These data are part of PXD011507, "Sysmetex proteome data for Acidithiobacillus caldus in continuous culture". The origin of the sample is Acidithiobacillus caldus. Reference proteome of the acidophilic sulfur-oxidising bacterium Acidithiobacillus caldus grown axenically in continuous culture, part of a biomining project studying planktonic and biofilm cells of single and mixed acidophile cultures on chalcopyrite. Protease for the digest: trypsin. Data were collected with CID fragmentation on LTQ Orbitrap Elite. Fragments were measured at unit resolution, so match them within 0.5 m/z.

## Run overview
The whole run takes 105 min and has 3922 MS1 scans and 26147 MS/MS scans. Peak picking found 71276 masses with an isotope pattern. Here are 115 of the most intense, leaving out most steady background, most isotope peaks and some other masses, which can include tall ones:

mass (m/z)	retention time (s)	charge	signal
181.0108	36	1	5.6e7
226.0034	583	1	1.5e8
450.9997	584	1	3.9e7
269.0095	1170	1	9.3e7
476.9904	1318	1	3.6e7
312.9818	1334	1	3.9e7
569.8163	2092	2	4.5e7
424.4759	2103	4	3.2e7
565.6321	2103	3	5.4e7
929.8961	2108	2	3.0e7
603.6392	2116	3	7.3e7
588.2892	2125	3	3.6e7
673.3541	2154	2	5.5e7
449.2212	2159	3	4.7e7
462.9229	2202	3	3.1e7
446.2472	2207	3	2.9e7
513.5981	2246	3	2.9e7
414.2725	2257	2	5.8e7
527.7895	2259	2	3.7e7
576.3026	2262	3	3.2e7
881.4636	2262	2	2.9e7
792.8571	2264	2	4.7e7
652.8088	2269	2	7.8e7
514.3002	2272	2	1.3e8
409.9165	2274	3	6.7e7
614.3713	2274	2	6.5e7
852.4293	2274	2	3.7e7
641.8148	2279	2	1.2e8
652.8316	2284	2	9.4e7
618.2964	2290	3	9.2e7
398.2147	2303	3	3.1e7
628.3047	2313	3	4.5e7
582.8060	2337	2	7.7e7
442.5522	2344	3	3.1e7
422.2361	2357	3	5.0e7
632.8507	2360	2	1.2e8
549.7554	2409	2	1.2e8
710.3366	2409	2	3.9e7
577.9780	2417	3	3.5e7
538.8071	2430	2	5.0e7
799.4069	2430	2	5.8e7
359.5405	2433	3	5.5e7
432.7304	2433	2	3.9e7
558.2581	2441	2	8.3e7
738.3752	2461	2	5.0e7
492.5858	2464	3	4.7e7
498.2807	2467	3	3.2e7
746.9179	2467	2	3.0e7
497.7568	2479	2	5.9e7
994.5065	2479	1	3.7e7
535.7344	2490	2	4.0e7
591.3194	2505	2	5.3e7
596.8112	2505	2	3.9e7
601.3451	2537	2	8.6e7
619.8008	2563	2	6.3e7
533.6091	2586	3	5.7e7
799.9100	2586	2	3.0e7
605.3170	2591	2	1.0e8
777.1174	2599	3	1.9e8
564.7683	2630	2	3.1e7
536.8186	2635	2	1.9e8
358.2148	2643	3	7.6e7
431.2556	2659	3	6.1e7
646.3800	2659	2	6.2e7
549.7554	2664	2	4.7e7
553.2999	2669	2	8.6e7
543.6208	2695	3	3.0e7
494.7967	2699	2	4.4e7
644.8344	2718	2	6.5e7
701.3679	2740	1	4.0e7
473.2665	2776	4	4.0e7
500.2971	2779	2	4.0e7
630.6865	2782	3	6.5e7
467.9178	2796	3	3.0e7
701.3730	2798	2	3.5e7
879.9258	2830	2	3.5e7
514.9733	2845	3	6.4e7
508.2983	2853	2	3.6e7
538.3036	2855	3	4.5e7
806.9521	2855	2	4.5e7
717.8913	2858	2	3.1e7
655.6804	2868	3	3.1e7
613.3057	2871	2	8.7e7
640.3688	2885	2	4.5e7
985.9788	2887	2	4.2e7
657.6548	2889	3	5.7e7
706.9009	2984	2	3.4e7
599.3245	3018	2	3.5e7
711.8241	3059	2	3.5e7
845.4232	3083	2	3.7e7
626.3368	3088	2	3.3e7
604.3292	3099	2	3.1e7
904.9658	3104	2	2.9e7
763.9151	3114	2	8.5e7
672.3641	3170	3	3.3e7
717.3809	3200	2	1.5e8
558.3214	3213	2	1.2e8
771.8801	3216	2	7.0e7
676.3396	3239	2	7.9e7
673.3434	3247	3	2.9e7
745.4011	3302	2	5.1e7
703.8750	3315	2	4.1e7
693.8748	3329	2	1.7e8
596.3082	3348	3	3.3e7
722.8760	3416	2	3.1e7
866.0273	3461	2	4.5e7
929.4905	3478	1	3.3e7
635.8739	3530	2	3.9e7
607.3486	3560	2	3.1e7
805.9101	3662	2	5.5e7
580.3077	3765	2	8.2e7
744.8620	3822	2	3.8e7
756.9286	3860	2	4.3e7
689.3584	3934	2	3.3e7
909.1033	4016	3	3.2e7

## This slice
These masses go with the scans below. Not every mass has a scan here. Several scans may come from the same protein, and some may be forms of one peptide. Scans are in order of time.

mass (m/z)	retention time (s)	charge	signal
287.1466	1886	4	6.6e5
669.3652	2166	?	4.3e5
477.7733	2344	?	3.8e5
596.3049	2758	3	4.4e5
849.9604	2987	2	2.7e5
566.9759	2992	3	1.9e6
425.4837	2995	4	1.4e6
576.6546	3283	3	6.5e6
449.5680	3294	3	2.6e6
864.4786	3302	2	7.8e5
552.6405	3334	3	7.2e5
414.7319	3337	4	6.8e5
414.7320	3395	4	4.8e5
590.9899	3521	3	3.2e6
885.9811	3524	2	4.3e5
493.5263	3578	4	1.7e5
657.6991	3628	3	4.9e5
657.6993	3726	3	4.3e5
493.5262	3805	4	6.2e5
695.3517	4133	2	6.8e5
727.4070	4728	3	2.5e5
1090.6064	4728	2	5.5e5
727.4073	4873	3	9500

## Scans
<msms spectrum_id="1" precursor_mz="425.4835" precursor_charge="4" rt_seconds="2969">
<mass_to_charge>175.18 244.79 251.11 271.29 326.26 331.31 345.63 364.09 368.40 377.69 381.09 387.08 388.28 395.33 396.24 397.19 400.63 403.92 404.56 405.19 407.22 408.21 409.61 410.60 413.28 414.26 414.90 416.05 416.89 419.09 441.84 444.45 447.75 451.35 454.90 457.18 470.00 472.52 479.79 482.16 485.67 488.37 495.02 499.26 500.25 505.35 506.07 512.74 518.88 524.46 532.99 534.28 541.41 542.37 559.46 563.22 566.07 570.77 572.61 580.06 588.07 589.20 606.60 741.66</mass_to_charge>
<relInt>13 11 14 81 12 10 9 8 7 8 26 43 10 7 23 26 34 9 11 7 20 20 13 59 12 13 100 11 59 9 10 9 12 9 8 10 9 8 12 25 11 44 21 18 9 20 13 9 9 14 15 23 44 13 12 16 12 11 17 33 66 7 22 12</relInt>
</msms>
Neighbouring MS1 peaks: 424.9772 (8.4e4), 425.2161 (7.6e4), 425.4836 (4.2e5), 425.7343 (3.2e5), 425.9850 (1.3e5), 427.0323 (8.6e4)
Match: (carb)-GHIHSDAFLHPILAK
Reliability: moderate
Protein: Phosphate acetyltransferase (BAE27_13435, A0A1E7YSK6), if the peptide is right
What each peak is: 331.31 is y(3) +LAK, 444.45 is y(4) +I, 541.41 is y(5) +P, 271.29 is y(5)^2, 396.24 is y(7)^2 +LH, 470.00 is y(8)^2 +F, 505.35 is y(9)^2 +A, 606.60 is y(11)^2 +SD, 244.79 is b(4)^2, 454.90 is b(8)^2, 580.06 is b(10)^2 +LH, 387.08 is b(10)^3, 741.66 is b(13)^2 +PIL, 488.37 is b(4) or y(13)^3, 542.37 is y(5) isotope

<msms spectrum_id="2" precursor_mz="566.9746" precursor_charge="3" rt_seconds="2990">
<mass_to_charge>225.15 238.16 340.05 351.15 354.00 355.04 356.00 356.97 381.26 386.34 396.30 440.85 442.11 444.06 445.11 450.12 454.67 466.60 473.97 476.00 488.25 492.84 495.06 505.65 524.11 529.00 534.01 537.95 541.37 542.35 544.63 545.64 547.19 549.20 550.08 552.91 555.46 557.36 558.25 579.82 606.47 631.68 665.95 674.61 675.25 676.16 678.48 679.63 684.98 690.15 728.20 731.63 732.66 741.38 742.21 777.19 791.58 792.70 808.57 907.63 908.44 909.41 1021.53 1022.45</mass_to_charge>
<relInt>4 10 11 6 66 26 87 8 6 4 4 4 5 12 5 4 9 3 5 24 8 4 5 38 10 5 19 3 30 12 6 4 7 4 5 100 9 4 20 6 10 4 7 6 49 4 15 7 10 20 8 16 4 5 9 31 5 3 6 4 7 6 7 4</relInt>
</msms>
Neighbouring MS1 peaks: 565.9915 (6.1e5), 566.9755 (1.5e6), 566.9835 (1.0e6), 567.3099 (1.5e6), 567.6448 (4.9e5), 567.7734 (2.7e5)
Match: (carb)-GHIHSDAFLHPILAK
Reliability: high
Protein: Phosphate acetyltransferase (BAE27_13435, A0A1E7YSK6)
What each peak is: 541.37 is y(5), 678.48 is y(6) +H, 340.05 is y(6)^2, 791.58 is y(7) +L, 396.30 is y(7)^2, 505.65 is y(9)^2 +AF, 606.47 is y(11)^2 +SD, 675.25 is y(12)^2 +H, 731.63 is y(13)^2 +I, 534.01 is y(14)^3 +H, 238.16 is b(2) +(carb)-GH, 351.15 is b(3) +I, 488.25 is b(4) +H, 690.15 is b(6) +SD, 381.26 is b(7)^2 +A, 908.44 is b(8) +F, 454.67 is b(8)^2, 1021.53 is b(9) +L, 579.82 is b(10)^2 +H, 684.98 is b(12)^2 +PI, 741.38 is b(13)^2 +L, 777.19 is b(14)^2 +A, 542.35 is y(5) isotope, 679.63 is y(6) isotope, 792.70 is y(7) isotope, 1022.45 is b(9) isotope

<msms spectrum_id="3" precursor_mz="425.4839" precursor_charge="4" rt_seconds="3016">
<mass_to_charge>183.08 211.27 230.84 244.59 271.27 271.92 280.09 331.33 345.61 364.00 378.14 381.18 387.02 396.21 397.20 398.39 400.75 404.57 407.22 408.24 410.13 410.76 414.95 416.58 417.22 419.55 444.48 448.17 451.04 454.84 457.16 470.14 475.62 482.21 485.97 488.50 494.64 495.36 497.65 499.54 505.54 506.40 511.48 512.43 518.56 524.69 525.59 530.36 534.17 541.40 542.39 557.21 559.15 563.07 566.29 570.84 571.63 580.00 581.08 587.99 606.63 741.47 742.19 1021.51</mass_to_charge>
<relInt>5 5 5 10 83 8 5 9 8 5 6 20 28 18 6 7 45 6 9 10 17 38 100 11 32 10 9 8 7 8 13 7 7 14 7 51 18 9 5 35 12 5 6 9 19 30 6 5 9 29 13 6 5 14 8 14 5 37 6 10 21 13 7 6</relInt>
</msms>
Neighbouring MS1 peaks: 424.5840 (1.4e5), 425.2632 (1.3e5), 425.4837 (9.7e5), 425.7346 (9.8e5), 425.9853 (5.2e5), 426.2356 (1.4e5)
The same neutral mass as scan 2, at another charge and at about the same time. Recurring here: scan 2's b(8)^2, b(9), b(10)^2, b(13)^2, y(5), y(7)^2, y(9)^2 and y(11)^2.
Match: (carb)-GHIHSDAFLHPILAK
Reliability: moderate
Protein: Phosphate acetyltransferase (BAE27_13435, A0A1E7YSK6), if the peptide is right
What each peak is: 331.33 is y(3) +LAK, 541.40 is y(5) +PI, 271.27 is y(5)^2, 396.21 is y(7)^2 +LH, 505.54 is y(9)^2 +AF, 563.07 is y(10)^2 +D, 606.63 is y(11)^2 +S, 244.59 is b(4)^2, 345.61 is b(6)^2 +SD, 381.18 is b(7)^2 +A, 454.84 is b(8)^2 +F, 1021.51 is b(9) +L, 511.48 is b(9)^2, 580.00 is b(10)^2 +H, 387.02 is b(10)^3, 419.55 is b(11)^3 +P, 457.16 is b(12)^3 +I, 741.47 is b(13)^2 +L, 518.56 is b(14)^3 +A, 557.21 is b(5)-H2O, 570.84 is b(10)-H2O^2, 444.48 is y(4) or y(12)-H2O^3, 542.39 is y(5) isotope

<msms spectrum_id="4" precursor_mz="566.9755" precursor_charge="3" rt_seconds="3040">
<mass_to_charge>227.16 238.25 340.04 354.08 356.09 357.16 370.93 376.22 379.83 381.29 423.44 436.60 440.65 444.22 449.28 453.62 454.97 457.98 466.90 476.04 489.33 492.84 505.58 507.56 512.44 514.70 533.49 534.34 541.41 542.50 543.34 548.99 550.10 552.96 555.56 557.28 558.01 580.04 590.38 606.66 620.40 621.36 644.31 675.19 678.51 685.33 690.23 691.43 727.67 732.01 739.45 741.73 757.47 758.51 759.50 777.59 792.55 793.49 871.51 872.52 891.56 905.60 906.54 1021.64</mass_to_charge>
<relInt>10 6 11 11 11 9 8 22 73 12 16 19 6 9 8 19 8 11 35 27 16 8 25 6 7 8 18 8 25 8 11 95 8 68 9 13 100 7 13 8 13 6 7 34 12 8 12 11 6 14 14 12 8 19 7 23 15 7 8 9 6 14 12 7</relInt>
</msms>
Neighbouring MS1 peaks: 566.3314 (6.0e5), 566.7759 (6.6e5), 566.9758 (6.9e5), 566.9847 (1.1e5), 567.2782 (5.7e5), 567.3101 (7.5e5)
The same precursor as scan 2. The peaks in common include scan 2's b(9), b(10)^2, b(13)^2, y(5), y(6), y(9)^2, y(11)^2 and y(12)^2.
Match: (carb)-GHIHSDAFLHPILAK
Reliability: moderate
Protein: Phosphate acetyltransferase (BAE27_13435, A0A1E7YSK6), if the peptide is right
What each peak is: 444.22 is y(4), 541.41 is y(5) +P, 678.51 is y(6) +H, 505.58 is y(9)^2 +AFL, 606.66 is y(11)^2 +SD, 675.19 is y(12)^2 +H, 238.25 is b(2) +(carb)-GH, 690.23 is b(6), 381.29 is b(7)^2 +A, 454.97 is b(8)^2 +F, 1021.64 is b(9) +L, 580.04 is b(10)^2 +H, 741.73 is b(13)^2 +PIL, 557.28 is b(5)-H2O, 542.50 is y(5) isotope

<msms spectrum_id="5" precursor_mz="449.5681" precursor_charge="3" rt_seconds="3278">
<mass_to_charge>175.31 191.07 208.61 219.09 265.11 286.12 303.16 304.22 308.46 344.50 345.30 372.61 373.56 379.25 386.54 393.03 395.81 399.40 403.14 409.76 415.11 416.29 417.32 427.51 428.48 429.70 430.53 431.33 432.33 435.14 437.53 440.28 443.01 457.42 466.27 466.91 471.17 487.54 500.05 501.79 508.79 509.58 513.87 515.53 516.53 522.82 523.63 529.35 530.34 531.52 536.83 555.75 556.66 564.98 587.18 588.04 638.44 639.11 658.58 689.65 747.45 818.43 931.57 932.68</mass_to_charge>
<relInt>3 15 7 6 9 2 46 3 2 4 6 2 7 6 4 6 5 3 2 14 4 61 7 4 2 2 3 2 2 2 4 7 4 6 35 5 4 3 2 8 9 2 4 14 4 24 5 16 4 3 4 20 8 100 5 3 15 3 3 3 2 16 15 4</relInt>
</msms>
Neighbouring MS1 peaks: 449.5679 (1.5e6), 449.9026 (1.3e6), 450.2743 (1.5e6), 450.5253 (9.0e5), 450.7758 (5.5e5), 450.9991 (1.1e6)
Match: AFAHFDELLQR
Reliability: very high
Protein: Phosphate acetyltransferase (BAE27_13435, A0A1E7YSK6)
What each peak is: 303.16 is y(2) +QR, 416.29 is y(3) +L, 529.35 is y(4) +L, 265.11 is y(4)^2, 564.98 is y(9)^2, 638.44 is y(10)^2 +F, 219.09 is b(2) +AF, 345.30 is b(6)^2, 818.43 is b(7) +E, 409.76 is b(7)^2, 931.57 is b(8) +L, 466.27 is b(8)^2, 522.82 is b(9)^2 +L, 286.12 is y(2)-NH3, 555.75 is y(9)-H2O^2, 191.07 is a(2), 417.32 is y(3) isotope, 530.34 is y(4) isotope, 932.68 is b(8) isotope

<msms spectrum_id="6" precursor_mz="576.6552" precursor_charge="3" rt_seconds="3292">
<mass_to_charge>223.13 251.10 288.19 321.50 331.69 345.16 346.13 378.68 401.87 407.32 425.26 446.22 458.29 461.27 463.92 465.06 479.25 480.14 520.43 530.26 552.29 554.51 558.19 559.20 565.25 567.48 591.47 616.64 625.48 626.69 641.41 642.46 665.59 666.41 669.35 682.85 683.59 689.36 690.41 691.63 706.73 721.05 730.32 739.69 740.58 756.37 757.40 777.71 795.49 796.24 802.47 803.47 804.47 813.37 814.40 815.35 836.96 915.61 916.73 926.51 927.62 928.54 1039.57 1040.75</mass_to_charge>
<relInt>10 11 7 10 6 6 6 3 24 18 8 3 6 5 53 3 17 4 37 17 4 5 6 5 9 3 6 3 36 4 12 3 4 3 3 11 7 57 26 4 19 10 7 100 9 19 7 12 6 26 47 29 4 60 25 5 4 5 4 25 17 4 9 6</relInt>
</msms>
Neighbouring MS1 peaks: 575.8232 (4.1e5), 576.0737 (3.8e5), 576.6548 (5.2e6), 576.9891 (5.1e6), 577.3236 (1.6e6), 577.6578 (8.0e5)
Match: HIIDPILIGDSEHIR
Reliability: very high
Protein: Phosphate acetyltransferase (BAE27_13435, A0A1E7YSK6)
What each peak is: 288.19 is y(2) +IR, 425.26 is y(3) +H, 641.41 is y(5) +SE, 756.37 is y(6) +D, 378.68 is y(6)^2, 813.37 is y(7) +G, 407.32 is y(7)^2, 926.51 is y(8) +I, 463.92 is y(8)^2, 1039.57 is y(9) +L, 520.43 is y(9)^2, 625.48 is y(11)^2 +PI, 682.85 is y(12)^2 +D, 739.69 is y(13)^2 +I, 796.24 is y(14)^2 +I, 251.10 is b(2) +HI, 479.25 is b(4) +ID, 689.36 is b(6) +PI, 345.16 is b(6)^2, 802.47 is b(7) +L, 401.87 is b(7)^2, 915.61 is b(8) +I, 458.29 is b(8)^2, 721.05 is b(13)^2, 777.71 is b(14)^2 +I, 461.27 is b(4)-H2O, 558.19 is b(5)-H2O, 223.13 is a(2), 480.14 is b(4) isotope, 642.46 is y(5) isotope, 690.41 is b(6) isotope, 757.40 is y(6) isotope, 803.47 is b(7) isotope, 814.40 is y(7) isotope, 927.62 is y(8) isotope, 1040.75 is y(9) isotope

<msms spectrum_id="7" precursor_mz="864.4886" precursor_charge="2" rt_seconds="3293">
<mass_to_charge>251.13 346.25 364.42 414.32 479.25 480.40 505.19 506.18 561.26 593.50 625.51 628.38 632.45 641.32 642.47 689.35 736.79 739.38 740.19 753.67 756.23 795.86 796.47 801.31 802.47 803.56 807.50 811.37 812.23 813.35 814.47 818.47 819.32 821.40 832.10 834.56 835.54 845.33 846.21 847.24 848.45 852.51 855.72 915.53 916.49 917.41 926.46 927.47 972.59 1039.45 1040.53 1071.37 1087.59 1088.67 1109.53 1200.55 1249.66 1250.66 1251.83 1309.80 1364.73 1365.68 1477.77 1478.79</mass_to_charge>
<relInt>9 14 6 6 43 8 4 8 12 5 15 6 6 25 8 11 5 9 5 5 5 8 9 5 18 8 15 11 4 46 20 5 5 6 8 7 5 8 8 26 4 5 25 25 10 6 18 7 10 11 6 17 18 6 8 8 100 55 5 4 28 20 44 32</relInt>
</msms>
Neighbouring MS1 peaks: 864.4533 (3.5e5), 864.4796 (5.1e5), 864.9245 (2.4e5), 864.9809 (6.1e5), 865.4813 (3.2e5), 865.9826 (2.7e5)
Same neutral mass as scan 6, at another charge and at about the same time. The peaks in common include scan 6's b(8), y(5), y(6), y(7), y(8), y(9), y(11)^2 and y(14)^2.
Match: HIIDPILIGDSEHIR
Reliability: high
Protein: Phosphate acetyltransferase (BAE27_13435, A0A1E7YSK6)
What each peak is: 641.32 is y(5), 756.23 is y(6) +D, 813.35 is y(7) +G, 926.46 is y(8) +I, 1039.45 is y(9) +L, 1249.66 is y(11) +PI, 625.51 is y(11)^2, 1364.73 is y(12) +D, 1477.77 is y(13) +I, 795.86 is y(14)^2 +I, 251.13 is b(2) +HI, 479.25 is b(4) +ID, 689.35 is b(6) +PI, 802.47 is b(7) +L, 915.53 is b(8) +I, 972.59 is b(9) +G, 1087.59 is b(10) +D, 346.25 is b(3)-H2O, 739.38 is y(13)^2 or y(6)-NH3, 855.72 is p-H2O^2, 480.40 is b(4) isotope, 642.47 is y(5) isotope, 803.56 is b(7) isotope, 814.47 is y(7) isotope, 916.49 is b(8) isotope, 927.47 is y(8) isotope, 1040.53 is y(9) isotope, 1088.67 is b(10) isotope, 1250.66 is y(11) isotope, 1365.68 is y(12) isotope, 1478.79 is y(13) isotope

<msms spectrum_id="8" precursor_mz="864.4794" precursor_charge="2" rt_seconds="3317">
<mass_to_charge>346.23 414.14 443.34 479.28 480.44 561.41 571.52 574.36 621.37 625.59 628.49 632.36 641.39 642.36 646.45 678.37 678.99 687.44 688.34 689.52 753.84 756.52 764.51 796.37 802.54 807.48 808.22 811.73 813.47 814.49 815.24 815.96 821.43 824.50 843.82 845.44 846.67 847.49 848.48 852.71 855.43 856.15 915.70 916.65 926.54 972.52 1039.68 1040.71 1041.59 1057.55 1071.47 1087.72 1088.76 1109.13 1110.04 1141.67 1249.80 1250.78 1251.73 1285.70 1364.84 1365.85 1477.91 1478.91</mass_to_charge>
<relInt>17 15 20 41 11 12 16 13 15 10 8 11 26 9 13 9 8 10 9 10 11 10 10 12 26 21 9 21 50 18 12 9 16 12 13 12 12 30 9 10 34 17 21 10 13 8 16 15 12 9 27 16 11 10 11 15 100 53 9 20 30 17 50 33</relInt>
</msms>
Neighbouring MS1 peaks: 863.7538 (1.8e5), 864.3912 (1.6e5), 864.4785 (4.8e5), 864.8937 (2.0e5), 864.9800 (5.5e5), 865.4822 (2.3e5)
The same neutral mass as scan 6, at another charge and at about the same time. The peaks in common include scan 6's b(7), b(8), y(5), y(6), y(7), y(8), y(9) and y(11)^2.
Match: HIIDPILIGDSEHIR
Reliability: very high
Protein: Phosphate acetyltransferase (BAE27_13435, A0A1E7YSK6)
What each peak is: 641.39 is y(5), 756.52 is y(6) +D, 813.47 is y(7) +G, 926.54 is y(8) +I, 1039.68 is y(9) +L, 1249.80 is y(11) +PI, 625.59 is y(11)^2, 1364.84 is y(12) +D, 1477.91 is y(13) +I, 479.28 is b(4), 689.52 is b(6) +PI, 802.54 is b(7) +L, 915.70 is b(8) +I, 1087.72 is b(10) +GD, 346.23 is b(3)-H2O, 1285.70 is b(12)-H2O, 855.43 is p-H2O^2, 480.44 is b(4) isotope, 642.36 is y(5) isotope, 814.49 is y(7) isotope, 916.65 is b(8) isotope, 1088.76 is b(10) isotope, 1250.78 is y(11) isotope, 1365.85 is y(12) isotope, 1478.91 is y(13) isotope

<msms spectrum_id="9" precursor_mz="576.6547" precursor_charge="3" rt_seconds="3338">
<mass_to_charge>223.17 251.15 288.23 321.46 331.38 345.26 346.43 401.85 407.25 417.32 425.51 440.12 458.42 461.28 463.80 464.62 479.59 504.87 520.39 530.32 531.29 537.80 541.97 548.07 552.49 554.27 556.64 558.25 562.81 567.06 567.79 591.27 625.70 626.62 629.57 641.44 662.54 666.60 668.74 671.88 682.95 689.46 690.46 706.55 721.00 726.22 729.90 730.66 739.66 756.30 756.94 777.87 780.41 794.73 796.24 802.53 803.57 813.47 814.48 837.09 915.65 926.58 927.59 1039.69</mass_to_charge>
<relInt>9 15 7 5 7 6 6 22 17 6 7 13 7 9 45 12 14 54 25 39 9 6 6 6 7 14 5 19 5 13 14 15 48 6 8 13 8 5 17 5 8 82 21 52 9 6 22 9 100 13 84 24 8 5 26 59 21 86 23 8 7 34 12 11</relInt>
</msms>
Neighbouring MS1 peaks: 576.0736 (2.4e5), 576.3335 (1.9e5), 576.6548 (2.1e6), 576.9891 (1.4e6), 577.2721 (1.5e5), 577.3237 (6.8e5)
Same precursor as scan 6. Recurring here: that scan's y(8), y(8)^2, y(9), y(9)^2, y(11)^2, y(12)^2, y(13)^2 and y(14)^2.
Match: HIIDPILIGDSEHIR
Reliability: very high
Protein: Phosphate acetyltransferase (BAE27_13435, A0A1E7YSK6)
What each peak is: 288.23 is y(2) +IR, 554.27 is y(4) +EH, 641.44 is y(5) +S, 321.46 is y(5)^2, 756.30 is y(6) +D, 813.47 is y(7) +G, 407.25 is y(7)^2, 926.58 is y(8) +I, 463.80 is y(8)^2, 1039.69 is y(9) +L, 520.39 is y(9)^2, 625.70 is y(11)^2 +PI, 682.95 is y(12)^2 +D, 739.66 is y(13)^2 +I, 796.24 is y(14)^2 +I, 251.15 is b(2) +HI, 689.46 is b(6), 345.26 is b(6)^2, 802.53 is b(7) +L, 401.85 is b(7)^2, 915.65 is b(8) +I, 458.42 is b(8)^2, 721.00 is b(13)^2, 777.87 is b(14)^2 +I, 461.28 is b(4)-H2O, 223.17 is a(2), 690.46 is b(6) isotope, 803.57 is b(7) isotope, 814.48 is y(7) isotope, 927.59 is y(8) isotope

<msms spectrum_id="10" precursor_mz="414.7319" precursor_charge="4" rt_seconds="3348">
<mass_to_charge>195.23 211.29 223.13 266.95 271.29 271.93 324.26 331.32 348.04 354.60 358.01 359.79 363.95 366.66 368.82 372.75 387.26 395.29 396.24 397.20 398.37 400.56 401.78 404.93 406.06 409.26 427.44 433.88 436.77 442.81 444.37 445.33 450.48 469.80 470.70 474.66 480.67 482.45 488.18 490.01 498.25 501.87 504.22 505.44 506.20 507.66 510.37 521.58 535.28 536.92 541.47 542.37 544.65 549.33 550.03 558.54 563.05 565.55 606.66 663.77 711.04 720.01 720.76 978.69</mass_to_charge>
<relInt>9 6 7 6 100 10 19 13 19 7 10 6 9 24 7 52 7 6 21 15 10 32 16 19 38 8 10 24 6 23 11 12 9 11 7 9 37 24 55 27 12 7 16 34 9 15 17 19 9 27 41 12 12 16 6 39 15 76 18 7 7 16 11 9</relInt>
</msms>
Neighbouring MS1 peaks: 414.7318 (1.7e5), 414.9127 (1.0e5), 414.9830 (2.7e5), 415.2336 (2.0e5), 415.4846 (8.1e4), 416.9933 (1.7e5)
Against scan 2, the neutral mass is about 43.00 Da lighter. The peaks in common include scan 2's y(5), y(7)^2 and y(9)^2. Moved by the same mass, divided by the ion's charge: scan 2's b(2) to 195.23, b(4) to 445.33, b(7)^2 to 359.79, b(10)^2 to 558.54, b(12)^2 to 663.77.
Match: GHIHSDAFLHPILAK
Reliability: very high
Protein: Phosphate acetyltransferase (BAE27_13435, A0A1E7YSK6)
What each peak is: 331.32 is y(3) +LAK, 444.37 is y(4) +I, 541.47 is y(5) +P, 271.29 is y(5)^2, 396.24 is y(7)^2 +LH, 469.80 is y(8)^2 +F, 505.44 is y(9)^2 +A, 563.05 is y(10)^2 +D, 450.48 is y(12)^3 +HS, 488.18 is y(13)^3 +I, 195.23 is b(2) +GH, 445.33 is b(4) +IH, 266.95 is b(5)^2 +S, 324.26 is b(6)^2 +D, 359.79 is b(7)^2 +A, 490.01 is b(9)^2 +FL, 558.54 is b(10)^2 +H, 372.75 is b(10)^3, 663.77 is b(12)^2 +PI, 442.81 is b(12)^3, 720.01 is b(13)^2 +L, 387.26 is y(7)-H2O^2, 549.33 is b(10)-H2O^2, 711.04 is b(13)-H2O^2, 404.93 is y(11)^3 or b(11)^3, 480.67 is b(13)^3 or b(9)-H2O^2, 504.22 is b(14)^3 or a(5), 606.66 is y(11)^2 or b(11)^2, 542.37 is y(5) isotope

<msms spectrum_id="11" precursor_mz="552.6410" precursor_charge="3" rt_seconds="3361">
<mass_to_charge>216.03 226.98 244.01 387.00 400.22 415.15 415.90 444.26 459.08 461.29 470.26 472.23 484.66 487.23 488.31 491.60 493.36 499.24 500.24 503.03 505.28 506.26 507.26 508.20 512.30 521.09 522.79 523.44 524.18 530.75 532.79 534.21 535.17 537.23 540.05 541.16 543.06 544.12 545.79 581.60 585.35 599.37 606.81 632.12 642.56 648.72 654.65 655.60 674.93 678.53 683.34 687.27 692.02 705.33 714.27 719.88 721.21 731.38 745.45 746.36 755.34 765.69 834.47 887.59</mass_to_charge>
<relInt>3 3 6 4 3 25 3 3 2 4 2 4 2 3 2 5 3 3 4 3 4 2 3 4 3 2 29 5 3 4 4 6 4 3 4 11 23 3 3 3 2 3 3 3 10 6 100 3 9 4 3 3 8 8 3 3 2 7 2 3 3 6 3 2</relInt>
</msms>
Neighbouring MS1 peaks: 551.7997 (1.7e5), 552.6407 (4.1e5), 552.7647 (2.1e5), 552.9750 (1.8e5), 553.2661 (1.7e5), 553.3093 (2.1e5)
Compared with scan 2, the neutral mass is about 43.00 Da lighter. Shared peaks include that scan's y(5), y(6) and y(12)^2.
Match: GHIHSDAFLHPILAK
Reliability: very high
Protein: Phosphate acetyltransferase (BAE27_13435, A0A1E7YSK6)
What each peak is: 444.26 is y(4), 541.16 is y(5) +P, 678.53 is y(6) +H, 674.93 is y(12)^2, 654.65 is b(12)-H2O^2

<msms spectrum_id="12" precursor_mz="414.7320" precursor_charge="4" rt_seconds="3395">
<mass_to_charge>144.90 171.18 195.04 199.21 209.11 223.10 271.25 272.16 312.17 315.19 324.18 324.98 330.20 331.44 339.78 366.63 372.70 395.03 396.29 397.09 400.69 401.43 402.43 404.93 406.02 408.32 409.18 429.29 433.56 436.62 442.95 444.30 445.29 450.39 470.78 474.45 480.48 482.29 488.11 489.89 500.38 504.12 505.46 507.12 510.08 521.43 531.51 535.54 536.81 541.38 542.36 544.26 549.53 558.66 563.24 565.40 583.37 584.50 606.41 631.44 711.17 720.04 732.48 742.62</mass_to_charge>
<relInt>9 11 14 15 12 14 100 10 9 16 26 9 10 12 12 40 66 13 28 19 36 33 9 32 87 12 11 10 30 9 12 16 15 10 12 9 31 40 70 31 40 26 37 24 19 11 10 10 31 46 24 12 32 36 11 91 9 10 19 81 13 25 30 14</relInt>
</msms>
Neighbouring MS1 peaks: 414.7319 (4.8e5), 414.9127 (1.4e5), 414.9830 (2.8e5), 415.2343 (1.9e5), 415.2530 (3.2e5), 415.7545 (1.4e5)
Same precursor as scan 10. Recurring here: scan 10's b(10)^3, b(13)^2, y(4), y(5), y(5)^2, y(7)^2, y(9)^2 and y(13)^3.
Match: GHIHSDAFLHPILAK
Reliability: very high
Protein: Phosphate acetyltransferase (BAE27_13435, A0A1E7YSK6)
What each peak is: 444.30 is y(4), 541.38 is y(5) +P, 271.25 is y(5)^2, 396.29 is y(7)^2 +LH, 505.46 is y(9)^2 +AF, 606.41 is y(11)^2 +SD, 488.11 is y(13)^3 +IH, 195.04 is b(2) +GH, 324.18 is b(6)^2, 433.56 is b(8)^2 +AF, 489.89 is b(9)^2 +L, 558.66 is b(10)^2 +H, 372.70 is b(10)^3, 720.04 is b(13)^2 +PIL, 480.48 is b(13)^3, 404.93 is y(11)^3 or b(11)^3

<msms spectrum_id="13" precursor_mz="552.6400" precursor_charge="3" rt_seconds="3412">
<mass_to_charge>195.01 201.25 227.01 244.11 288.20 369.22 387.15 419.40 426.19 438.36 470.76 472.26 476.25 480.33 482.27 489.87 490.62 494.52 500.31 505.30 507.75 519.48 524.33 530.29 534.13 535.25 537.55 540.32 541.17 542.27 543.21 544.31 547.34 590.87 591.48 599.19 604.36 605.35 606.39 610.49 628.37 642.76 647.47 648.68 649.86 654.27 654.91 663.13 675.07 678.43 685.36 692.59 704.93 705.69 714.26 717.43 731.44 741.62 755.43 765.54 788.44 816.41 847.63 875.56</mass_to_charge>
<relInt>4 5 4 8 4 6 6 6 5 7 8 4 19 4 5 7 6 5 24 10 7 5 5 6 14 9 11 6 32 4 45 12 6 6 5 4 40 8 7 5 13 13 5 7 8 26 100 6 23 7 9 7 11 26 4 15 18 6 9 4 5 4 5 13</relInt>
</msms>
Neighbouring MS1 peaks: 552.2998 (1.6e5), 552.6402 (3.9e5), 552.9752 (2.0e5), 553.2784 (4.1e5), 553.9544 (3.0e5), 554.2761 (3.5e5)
The same neutral mass as scan 10, at another charge. Shared peaks include that scan's b(2), b(9)^2, y(5) and y(9)^2.
Match: GHIHSDAFLHPILAK
Reliability: very high
Protein: Phosphate acetyltransferase (BAE27_13435, A0A1E7YSK6)
What each peak is: 541.17 is y(5), 678.43 is y(6) +H, 505.30 is y(9)^2 +AFL, 675.07 is y(12)^2 +HSD, 731.44 is y(13)^2 +I, 195.01 is b(2) +GH, 489.87 is b(9)^2, 755.43 is b(14)^2, 654.27 is b(12)-H2O^2, 542.27 is y(5) isotope

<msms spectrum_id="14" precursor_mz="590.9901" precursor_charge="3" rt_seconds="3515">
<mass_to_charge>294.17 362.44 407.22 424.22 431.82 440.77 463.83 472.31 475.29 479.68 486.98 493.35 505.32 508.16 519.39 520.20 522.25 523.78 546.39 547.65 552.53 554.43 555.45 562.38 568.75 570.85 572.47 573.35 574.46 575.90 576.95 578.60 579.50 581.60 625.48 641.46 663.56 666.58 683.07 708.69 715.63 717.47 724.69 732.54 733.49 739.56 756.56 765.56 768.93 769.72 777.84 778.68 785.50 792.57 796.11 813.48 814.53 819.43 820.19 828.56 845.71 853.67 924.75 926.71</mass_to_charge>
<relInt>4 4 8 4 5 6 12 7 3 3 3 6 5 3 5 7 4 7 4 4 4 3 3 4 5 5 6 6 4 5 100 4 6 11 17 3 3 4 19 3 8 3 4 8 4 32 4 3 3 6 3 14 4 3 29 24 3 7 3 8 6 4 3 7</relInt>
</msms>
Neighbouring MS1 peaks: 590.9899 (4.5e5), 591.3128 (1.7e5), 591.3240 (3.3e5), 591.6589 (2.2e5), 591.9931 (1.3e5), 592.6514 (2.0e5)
Against scan 7, the neutral mass is about 42.99 Da heavier. Shared peaks include that scan's y(5), y(6), y(7), y(8), y(11)^2 and y(14)^2. Shifted by that mass: that scan's b(2) to 294.17, b(6) to 732.54, b(7) to 845.71.
Match: (carb)-HIIDPILIGDSEHIR
Reliability: high
Protein: Phosphate acetyltransferase (BAE27_13435, A0A1E7YSK6)
What each peak is: 554.43 is y(4), 641.46 is y(5) +S, 756.56 is y(6) +D, 813.48 is y(7) +G, 926.71 is y(8) +I, 463.83 is y(8)^2, 576.95 is y(10)^2 +IL, 625.48 is y(11)^2 +P, 683.07 is y(12)^2 +D, 739.56 is y(13)^2 +I, 796.11 is y(14)^2 +I, 294.17 is b(2) +(carb)-HI, 732.54 is b(6), 845.71 is b(7) +L, 733.49 is b(6) isotope, 814.53 is y(7) isotope

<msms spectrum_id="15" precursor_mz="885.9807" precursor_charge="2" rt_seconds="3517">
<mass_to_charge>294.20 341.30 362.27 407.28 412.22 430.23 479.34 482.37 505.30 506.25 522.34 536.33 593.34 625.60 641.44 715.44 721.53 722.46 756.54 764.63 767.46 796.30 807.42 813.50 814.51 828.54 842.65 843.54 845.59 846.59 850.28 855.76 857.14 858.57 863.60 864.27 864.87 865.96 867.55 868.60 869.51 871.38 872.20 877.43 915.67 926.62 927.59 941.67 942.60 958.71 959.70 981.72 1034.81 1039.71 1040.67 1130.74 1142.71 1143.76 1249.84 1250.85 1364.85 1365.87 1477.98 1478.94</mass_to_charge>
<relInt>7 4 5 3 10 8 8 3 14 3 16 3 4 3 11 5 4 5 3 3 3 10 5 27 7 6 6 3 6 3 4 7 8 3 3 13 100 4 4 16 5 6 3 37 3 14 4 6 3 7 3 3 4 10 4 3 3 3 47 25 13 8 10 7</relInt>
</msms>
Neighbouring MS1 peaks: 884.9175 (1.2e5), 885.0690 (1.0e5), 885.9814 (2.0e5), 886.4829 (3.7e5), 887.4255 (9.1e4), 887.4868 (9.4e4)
The same neutral mass as scan 14, in a different charge state and at about the same time. The peaks in common include that scan's b(2), b(7), y(5), y(6), y(7), y(8), y(11)^2 and y(14)^2.
Match: (carb)-HIIDPILIGDSEHIR
Reliability: high
Protein: Phosphate acetyltransferase (BAE27_13435, A0A1E7YSK6)
What each peak is: 641.44 is y(5), 756.54 is y(6) +D, 813.50 is y(7) +G, 926.62 is y(8) +I, 1039.71 is y(9) +L, 1249.84 is y(11) +PI, 625.60 is y(11)^2, 1364.85 is y(12) +D, 1477.98 is y(13) +I, 796.30 is y(14)^2 +I, 294.20 is b(2) +(carb)-HI, 522.34 is b(4) +ID, 845.59 is b(7) +PIL, 958.71 is b(8) +I, 1130.74 is b(10) +GD, 536.33 is y(4)-H2O, 877.43 is p-H2O^2, 814.51 is y(7) isotope, 846.59 is b(7) isotope, 927.59 is y(8) isotope, 959.70 is b(8) isotope, 1040.67 is y(9) isotope, 1250.85 is y(11) isotope, 1365.87 is y(12) isotope, 1478.94 is y(13) isotope

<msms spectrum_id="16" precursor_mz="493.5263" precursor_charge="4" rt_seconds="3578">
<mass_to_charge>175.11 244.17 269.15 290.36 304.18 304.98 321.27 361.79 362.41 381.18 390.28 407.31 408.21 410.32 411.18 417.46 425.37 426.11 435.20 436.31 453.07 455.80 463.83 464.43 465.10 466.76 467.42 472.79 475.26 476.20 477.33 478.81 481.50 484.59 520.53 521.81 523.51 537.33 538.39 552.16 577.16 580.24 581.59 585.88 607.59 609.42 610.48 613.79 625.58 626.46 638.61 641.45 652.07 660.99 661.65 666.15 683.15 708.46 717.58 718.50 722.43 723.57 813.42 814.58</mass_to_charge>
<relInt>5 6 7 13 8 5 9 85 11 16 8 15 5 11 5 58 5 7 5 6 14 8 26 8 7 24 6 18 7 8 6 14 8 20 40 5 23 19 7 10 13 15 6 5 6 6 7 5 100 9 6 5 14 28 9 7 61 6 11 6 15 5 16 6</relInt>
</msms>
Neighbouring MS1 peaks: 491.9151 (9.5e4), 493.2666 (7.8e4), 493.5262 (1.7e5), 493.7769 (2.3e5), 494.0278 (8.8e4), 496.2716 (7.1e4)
Against scan 7, this peptide measures about 243.11 Da heavier. Recurring here: that scan's y(5), y(7) and y(11)^2. Moved by the same mass: that scan's b(4) to 722.43 (b(6) here).
Match: SRHIIDPILIGDSEHIR
Reliability: very high
Protein: Phosphate acetyltransferase (BAE27_13435, A0A1E7YSK6)
What each peak is: 175.11 is y(1) +R, 425.37 is y(3) +HI, 641.45 is y(5) +SE, 321.27 is y(5)^2, 813.42 is y(7) +GD, 463.83 is y(8)^2 +I, 520.53 is y(9)^2 +L, 625.58 is y(11)^2 +PI, 417.46 is y(11)^3, 683.15 is y(12)^2 +D, 244.17 is b(2) +SR, 381.18 is b(3) +H, 607.59 is b(5) +II, 722.43 is b(6) +D, 361.79 is b(6)^2, 410.32 is b(7)^2 +P, 466.76 is b(8)^2 +I, 523.51 is b(9)^2 +L, 580.24 is b(10)^2 +I, 666.15 is b(12)^2 +GD, 537.33 is y(4)-NH3, 407.31 is y(3)-H2O or y(7)^2, 538.39 is y(4)-NH3 isotope, 723.57 is b(6) isotope, 814.58 is y(7) isotope

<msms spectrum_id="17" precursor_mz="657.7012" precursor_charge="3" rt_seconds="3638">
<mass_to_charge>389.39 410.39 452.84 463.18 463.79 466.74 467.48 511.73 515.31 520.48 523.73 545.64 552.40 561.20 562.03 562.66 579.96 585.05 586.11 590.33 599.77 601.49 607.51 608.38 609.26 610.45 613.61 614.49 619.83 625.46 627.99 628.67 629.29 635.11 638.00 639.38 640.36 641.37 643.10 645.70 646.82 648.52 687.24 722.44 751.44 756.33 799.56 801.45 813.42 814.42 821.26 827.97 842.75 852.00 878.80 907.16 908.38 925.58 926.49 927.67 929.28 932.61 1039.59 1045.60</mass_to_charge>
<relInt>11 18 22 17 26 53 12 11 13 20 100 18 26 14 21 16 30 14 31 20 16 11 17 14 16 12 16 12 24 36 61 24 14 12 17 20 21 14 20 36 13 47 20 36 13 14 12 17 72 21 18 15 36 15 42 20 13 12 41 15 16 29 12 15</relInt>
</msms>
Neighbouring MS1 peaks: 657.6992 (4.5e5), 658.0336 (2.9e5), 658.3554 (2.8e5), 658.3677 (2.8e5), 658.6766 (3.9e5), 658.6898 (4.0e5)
Same neutral mass as scan 16, at another charge. The peaks in common include scan 16's b(7)^2, b(8)^2, b(9)^2, b(10)^2, y(7), y(8)^2, y(9)^2 and y(11)^2.
Match: SRHIIDPILIGDSEHIR
Reliability: very high
Protein: Phosphate acetyltransferase (BAE27_13435, A0A1E7YSK6)
What each peak is: 756.33 is y(6), 813.42 is y(7) +G, 926.49 is y(8) +I, 463.79 is y(8)^2, 1039.59 is y(9) +L, 520.48 is y(9)^2, 625.46 is y(11)^2 +PI, 607.51 is b(5), 722.44 is b(6) +D, 410.39 is b(7)^2 +P, 932.61 is b(8) +I, 466.74 is b(8)^2, 1045.60 is b(9) +L, 523.73 is b(9)^2, 579.96 is b(10)^2 +I, 842.75 is b(15)^2, 590.33 is b(5)-NH3, 801.45 is b(7)-H2O, 814.42 is y(7) isotope, 927.67 is y(8) isotope

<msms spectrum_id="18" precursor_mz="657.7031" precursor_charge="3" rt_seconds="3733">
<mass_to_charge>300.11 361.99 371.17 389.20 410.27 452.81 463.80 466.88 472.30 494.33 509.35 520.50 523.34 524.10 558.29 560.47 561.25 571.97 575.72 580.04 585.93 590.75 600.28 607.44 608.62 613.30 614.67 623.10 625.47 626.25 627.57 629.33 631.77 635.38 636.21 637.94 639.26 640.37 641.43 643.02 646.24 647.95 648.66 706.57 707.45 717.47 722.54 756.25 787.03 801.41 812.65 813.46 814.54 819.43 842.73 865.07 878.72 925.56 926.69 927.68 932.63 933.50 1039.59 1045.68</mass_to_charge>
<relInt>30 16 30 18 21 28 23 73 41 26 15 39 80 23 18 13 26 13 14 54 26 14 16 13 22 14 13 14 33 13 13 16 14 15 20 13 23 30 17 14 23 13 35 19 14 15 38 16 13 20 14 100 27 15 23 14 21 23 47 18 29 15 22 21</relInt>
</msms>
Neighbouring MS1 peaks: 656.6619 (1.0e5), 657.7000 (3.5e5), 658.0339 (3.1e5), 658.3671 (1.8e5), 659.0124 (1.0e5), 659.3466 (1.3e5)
Same precursor as scan 17, but 2 min later. Shared peaks include that scan's b(10)^2, b(15)^2, y(7), y(8), y(8)^2, y(9), y(9)^2 and y(11)^2.
Match: SRHIIDPILIGDSEHIR
Reliability: very high
Protein: Phosphate acetyltransferase (BAE27_13435, A0A1E7YSK6)
What each peak is: 641.43 is y(5), 813.46 is y(7) +GD, 926.69 is y(8) +I, 463.80 is y(8)^2, 1039.59 is y(9) +L, 520.50 is y(9)^2, 625.47 is y(11)^2 +PI, 494.33 is b(4), 607.44 is b(5) +I, 722.54 is b(6) +D, 361.99 is b(6)^2, 819.43 is b(7) +P, 410.27 is b(7)^2, 932.63 is b(8) +I, 466.88 is b(8)^2, 1045.68 is b(9) +L, 523.34 is b(9)^2, 580.04 is b(10)^2 +I, 608.62 is b(11)^2 +G, 842.73 is b(15)^2, 814.54 is y(7) isotope, 927.68 is y(8) isotope, 933.50 is b(8) isotope

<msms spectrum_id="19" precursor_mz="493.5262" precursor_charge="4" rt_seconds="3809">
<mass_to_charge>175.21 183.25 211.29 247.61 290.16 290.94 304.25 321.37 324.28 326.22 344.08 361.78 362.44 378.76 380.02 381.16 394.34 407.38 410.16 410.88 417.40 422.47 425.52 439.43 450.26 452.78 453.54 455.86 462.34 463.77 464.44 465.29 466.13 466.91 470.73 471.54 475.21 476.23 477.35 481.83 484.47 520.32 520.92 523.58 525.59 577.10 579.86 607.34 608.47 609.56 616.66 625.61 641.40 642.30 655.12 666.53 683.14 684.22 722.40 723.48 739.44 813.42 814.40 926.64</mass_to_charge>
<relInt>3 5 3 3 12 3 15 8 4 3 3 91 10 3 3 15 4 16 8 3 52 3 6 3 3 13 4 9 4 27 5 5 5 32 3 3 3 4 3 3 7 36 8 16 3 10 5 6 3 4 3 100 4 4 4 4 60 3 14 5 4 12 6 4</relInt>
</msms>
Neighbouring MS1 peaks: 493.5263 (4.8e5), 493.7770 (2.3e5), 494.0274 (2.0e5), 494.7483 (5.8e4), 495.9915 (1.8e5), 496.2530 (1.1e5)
The same precursor as scan 16, but 4 min later. Shared peaks include scan 16's y(1), y(5), y(7), y(8)^2, y(9)^2, y(11)^2, y(11)^3 and y(12)^2.
Match: SRHIIDPILIGDSEHIR
Reliability: very high
Protein: Phosphate acetyltransferase (BAE27_13435, A0A1E7YSK6)
What each peak is: 175.21 is y(1) +R, 641.40 is y(5), 813.42 is y(7) +GD, 407.38 is y(7)^2, 463.77 is y(8)^2 +I, 520.32 is y(9)^2 +L, 577.10 is y(10)^2 +I, 625.61 is y(11)^2 +P, 417.40 is y(11)^3, 683.14 is y(12)^2 +D, 455.86 is y(12)^3, 381.16 is b(3) +SRH, 607.34 is b(5) +II, 304.25 is b(5)^2, 722.40 is b(6) +D, 361.78 is b(6)^2, 410.16 is b(7)^2 +P, 466.91 is b(8)^2 +I, 523.58 is b(9)^2 +L, 579.86 is b(10)^2 +I, 723.48 is b(6) isotope, 814.40 is y(7) isotope

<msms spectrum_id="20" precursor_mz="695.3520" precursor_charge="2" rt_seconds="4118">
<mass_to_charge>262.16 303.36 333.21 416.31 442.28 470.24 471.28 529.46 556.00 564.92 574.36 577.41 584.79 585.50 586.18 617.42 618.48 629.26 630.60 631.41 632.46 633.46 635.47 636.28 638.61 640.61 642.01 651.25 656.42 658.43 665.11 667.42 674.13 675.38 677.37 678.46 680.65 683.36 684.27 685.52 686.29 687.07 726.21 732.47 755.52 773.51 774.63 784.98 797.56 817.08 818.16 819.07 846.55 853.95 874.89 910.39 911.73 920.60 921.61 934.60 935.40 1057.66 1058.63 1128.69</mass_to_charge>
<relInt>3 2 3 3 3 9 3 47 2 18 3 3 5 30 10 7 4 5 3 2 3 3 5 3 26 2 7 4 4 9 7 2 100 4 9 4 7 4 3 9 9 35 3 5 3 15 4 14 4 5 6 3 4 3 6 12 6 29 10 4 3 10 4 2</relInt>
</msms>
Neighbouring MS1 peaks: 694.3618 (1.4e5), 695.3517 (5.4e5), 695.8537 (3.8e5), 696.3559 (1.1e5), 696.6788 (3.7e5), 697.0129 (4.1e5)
Against scan 5, this peptide measures about 43.01 Da heavier. The peaks in common include scan 5's y(2), y(3), y(4), y(9)^2 and y(10)^2. Moved by the same mass: that scan's b(2) to 262.16.
Match: (carb)-AFAHFDELLQR
Reliability: high
Protein: Phosphate acetyltransferase (BAE27_13435, A0A1E7YSK6)
What each peak is: 303.36 is y(2) +QR, 416.31 is y(3) +L, 529.46 is y(4) +L, 658.43 is y(5) +E, 773.51 is y(6) +D, 920.60 is y(7) +F, 1057.66 is y(8) +H, 1128.69 is y(9) +A, 564.92 is y(9)^2, 638.61 is y(10)^2 +F, 262.16 is b(2) +(carb)-AF, 333.21 is b(3) +A, 470.24 is b(4) +H, 617.42 is b(5) +F, 732.47 is b(6) +D, 755.52 is y(6)-H2O, 442.28 is a(4), 471.28 is b(4) isotope, 618.48 is b(5) isotope, 774.63 is y(6) isotope, 921.61 is y(7) isotope, 1058.63 is y(8) isotope

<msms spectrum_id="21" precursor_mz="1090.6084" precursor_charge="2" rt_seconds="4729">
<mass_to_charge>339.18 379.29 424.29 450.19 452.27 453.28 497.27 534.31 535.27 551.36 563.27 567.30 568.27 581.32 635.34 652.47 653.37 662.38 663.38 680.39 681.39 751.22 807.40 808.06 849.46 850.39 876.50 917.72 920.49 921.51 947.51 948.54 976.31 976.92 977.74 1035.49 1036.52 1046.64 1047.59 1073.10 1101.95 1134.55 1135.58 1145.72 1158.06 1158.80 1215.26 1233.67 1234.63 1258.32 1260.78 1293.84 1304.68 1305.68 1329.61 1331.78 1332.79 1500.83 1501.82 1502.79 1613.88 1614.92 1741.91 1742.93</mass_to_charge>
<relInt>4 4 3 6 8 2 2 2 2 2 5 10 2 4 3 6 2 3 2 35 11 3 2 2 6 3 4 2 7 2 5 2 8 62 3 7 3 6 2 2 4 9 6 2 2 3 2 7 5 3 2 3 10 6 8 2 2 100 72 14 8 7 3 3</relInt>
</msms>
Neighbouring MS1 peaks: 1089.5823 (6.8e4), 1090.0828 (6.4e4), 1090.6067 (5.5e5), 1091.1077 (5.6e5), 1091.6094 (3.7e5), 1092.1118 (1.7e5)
Match: VEPLGAIPVAVVDAGEEFVLR
Reliability: very high
Protein: Phosphate acetyltransferase (BAE27_13435, A0A1E7YSK6)
What each peak is: 534.31 is y(4), 849.46 is y(7) +GEE, 920.49 is y(8) +A, 1035.49 is y(9) +D, 1134.55 is y(10) +V, 1233.67 is y(11) +V, 1304.68 is y(12) +A, 1500.83 is y(14) +PV, 1613.88 is y(15) +I, 1741.91 is y(17) +GA, 976.92 is y(19)^2 +PL, 567.30 is b(6), 680.39 is b(7) +I, 876.50 is b(9) +PV, 947.51 is b(10) +A, 1046.64 is b(11) +V, 1145.72 is b(12) +V, 1260.78 is b(13) +D, 1331.78 is b(14) +A, 662.38 is b(7)-H2O, 652.47 is a(7), 568.27 is b(6) isotope, 681.39 is b(7) isotope, 850.39 is y(7) isotope, 921.51 is y(8) isotope, 948.54 is b(10) isotope, 1036.52 is y(9) isotope, 1047.59 is b(11) isotope, 1135.58 is y(10) isotope, 1234.63 is y(11) isotope, 1305.68 is y(12) isotope, 1332.79 is b(14) isotope, 1501.82 is y(14) isotope, 1614.92 is y(15) isotope, 1742.93 is y(17) isotope

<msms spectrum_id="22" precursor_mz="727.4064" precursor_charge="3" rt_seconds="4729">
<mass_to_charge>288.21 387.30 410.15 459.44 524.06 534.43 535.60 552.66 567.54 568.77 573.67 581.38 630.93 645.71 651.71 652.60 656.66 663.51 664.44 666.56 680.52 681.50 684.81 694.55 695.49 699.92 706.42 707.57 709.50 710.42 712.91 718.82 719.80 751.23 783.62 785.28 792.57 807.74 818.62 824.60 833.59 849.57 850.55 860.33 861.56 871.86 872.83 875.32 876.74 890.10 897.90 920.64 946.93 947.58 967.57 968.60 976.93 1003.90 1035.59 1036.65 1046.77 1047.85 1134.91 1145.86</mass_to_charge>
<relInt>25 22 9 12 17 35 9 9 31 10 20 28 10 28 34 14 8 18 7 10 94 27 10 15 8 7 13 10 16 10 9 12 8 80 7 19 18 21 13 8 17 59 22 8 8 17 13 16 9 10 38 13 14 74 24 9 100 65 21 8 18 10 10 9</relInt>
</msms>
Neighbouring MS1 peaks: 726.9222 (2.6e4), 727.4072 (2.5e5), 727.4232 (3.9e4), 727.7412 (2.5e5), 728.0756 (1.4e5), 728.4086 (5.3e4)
Same neutral mass as scan 21, in a different charge state and at about the same time. Recurring here: that scan's b(9), b(11), b(12), y(4), y(7), y(8), y(9) and y(19)^2.
Match: VEPLGAIPVAVVDAGEEFVLR
Reliability: very high
Protein: Phosphate acetyltransferase (BAE27_13435, A0A1E7YSK6)
What each peak is: 288.21 is y(2) +LR, 387.30 is y(3) +V, 534.43 is y(4) +F, 663.51 is y(5) +E, 792.57 is y(6) +E, 849.57 is y(7) +G, 920.64 is y(8) +A, 1035.59 is y(9) +D, 751.23 is y(14)^2, 807.74 is y(15)^2 +I, 871.86 is y(17)^2 +GA, 976.93 is y(19)^2 +PL, 567.54 is b(6), 680.52 is b(7) +I, 876.74 is b(9) +PV, 1046.77 is b(11) +AV, 524.06 is b(11)^2, 1145.86 is b(12) +V, 573.67 is b(12)^2, 630.93 is b(13)^2 +D, 666.56 is b(14)^2 +A, 897.90 is b(18)^2, 1003.90 is b(20)^2 +VL, 535.60 is y(4) isotope, 664.44 is y(5) isotope, 681.50 is b(7) isotope, 850.55 is y(7) isotope, 1036.65 is y(9) isotope, 1047.85 is b(11) isotope

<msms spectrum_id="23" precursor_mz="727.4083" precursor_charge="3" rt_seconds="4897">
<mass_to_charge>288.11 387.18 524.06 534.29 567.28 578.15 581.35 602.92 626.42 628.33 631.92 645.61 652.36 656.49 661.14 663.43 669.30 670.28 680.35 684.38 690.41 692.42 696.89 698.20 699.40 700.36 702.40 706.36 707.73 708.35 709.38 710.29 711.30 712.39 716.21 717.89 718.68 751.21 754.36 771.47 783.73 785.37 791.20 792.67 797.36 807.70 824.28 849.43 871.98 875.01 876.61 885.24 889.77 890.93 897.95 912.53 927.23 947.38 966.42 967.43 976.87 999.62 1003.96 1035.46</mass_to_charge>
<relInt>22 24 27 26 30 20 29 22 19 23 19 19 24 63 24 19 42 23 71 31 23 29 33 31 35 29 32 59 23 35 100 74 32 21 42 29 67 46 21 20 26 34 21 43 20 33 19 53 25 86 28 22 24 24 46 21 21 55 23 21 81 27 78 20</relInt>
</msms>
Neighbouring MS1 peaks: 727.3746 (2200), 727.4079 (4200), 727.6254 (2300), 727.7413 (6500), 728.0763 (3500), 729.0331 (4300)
Same neutral mass as scan 21, in a different charge state, but 3 min later. Shared peaks include scan 21's b(6), b(7), b(9), y(4), y(7), y(9) and y(19)^2.
Match: VEPLGAIPVAVVDAGEEFVLR
Reliability: very high
Protein: Phosphate acetyltransferase (BAE27_13435, A0A1E7YSK6)
What each peak is: 288.11 is y(2) +LR, 387.18 is y(3) +V, 534.29 is y(4) +F, 663.43 is y(5) +E, 849.43 is y(7) +GE, 1035.46 is y(9) +DA, 702.40 is y(13)^2, 751.21 is y(14)^2 +P, 807.70 is y(15)^2 +I, 976.87 is y(19)^2, 567.28 is b(6), 680.35 is b(7) +I, 876.61 is b(9) +PV, 524.06 is b(11)^2 +AV, 824.28 is b(17)^2, 897.95 is b(18)^2 +F, 1003.96 is b(20)^2 +VL, 947.38 is b(10) or b(19)^2

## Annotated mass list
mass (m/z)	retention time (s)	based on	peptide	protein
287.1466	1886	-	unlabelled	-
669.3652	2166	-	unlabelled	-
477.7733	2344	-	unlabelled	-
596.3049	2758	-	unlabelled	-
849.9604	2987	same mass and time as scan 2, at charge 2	(carb)-GHIHSDAFLHPILAK	Phosphate acetyltransferase (A0A1E7YSK6)
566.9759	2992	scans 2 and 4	(carb)-GHIHSDAFLHPILAK	Phosphate acetyltransferase (A0A1E7YSK6)
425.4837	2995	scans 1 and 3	(carb)-GHIHSDAFLHPILAK (uncertain)	Phosphate acetyltransferase (A0A1E7YSK6), if the peptide is right
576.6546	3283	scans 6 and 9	HIIDPILIGDSEHIR	Phosphate acetyltransferase (A0A1E7YSK6)
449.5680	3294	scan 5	AFAHFDELLQR	Phosphate acetyltransferase (A0A1E7YSK6)
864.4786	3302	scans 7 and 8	HIIDPILIGDSEHIR	Phosphate acetyltransferase (A0A1E7YSK6)
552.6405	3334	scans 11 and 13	GHIHSDAFLHPILAK	Phosphate acetyltransferase (A0A1E7YSK6)
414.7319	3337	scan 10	GHIHSDAFLHPILAK	Phosphate acetyltransferase (A0A1E7YSK6)
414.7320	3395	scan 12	GHIHSDAFLHPILAK	Phosphate acetyltransferase (A0A1E7YSK6)
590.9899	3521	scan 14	(carb)-HIIDPILIGDSEHIR	Phosphate acetyltransferase (A0A1E7YSK6)
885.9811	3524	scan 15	(carb)-HIIDPILIGDSEHIR	Phosphate acetyltransferase (A0A1E7YSK6)
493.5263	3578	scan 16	SRHIIDPILIGDSEHIR	Phosphate acetyltransferase (A0A1E7YSK6)
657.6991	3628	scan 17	SRHIIDPILIGDSEHIR	Phosphate acetyltransferase (A0A1E7YSK6)
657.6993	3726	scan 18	SRHIIDPILIGDSEHIR	Phosphate acetyltransferase (A0A1E7YSK6)
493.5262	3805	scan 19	SRHIIDPILIGDSEHIR	Phosphate acetyltransferase (A0A1E7YSK6)
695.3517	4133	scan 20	(carb)-AFAHFDELLQR	Phosphate acetyltransferase (A0A1E7YSK6)
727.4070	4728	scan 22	VEPLGAIPVAVVDAGEEFVLR	Phosphate acetyltransferase (A0A1E7YSK6)
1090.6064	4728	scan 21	VEPLGAIPVAVVDAGEEFVLR	Phosphate acetyltransferase (A0A1E7YSK6)
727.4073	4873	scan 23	VEPLGAIPVAVVDAGEEFVLR	Phosphate acetyltransferase (A0A1E7YSK6)

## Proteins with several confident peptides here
- Scans 2, 5, 6, 7, 8, 9, 10, 11, 12, 13, 14, 15, 16, 17, 18, 19, 20, 21, 22 and 23: 5 peptides of Phosphate acetyltransferase (BAE27_13435, A0A1E7YSK6). These scans cover residues 2-33, 40-56 and 102-116 of its 307 residues. Scans 1, 3 and 4 may belong here too.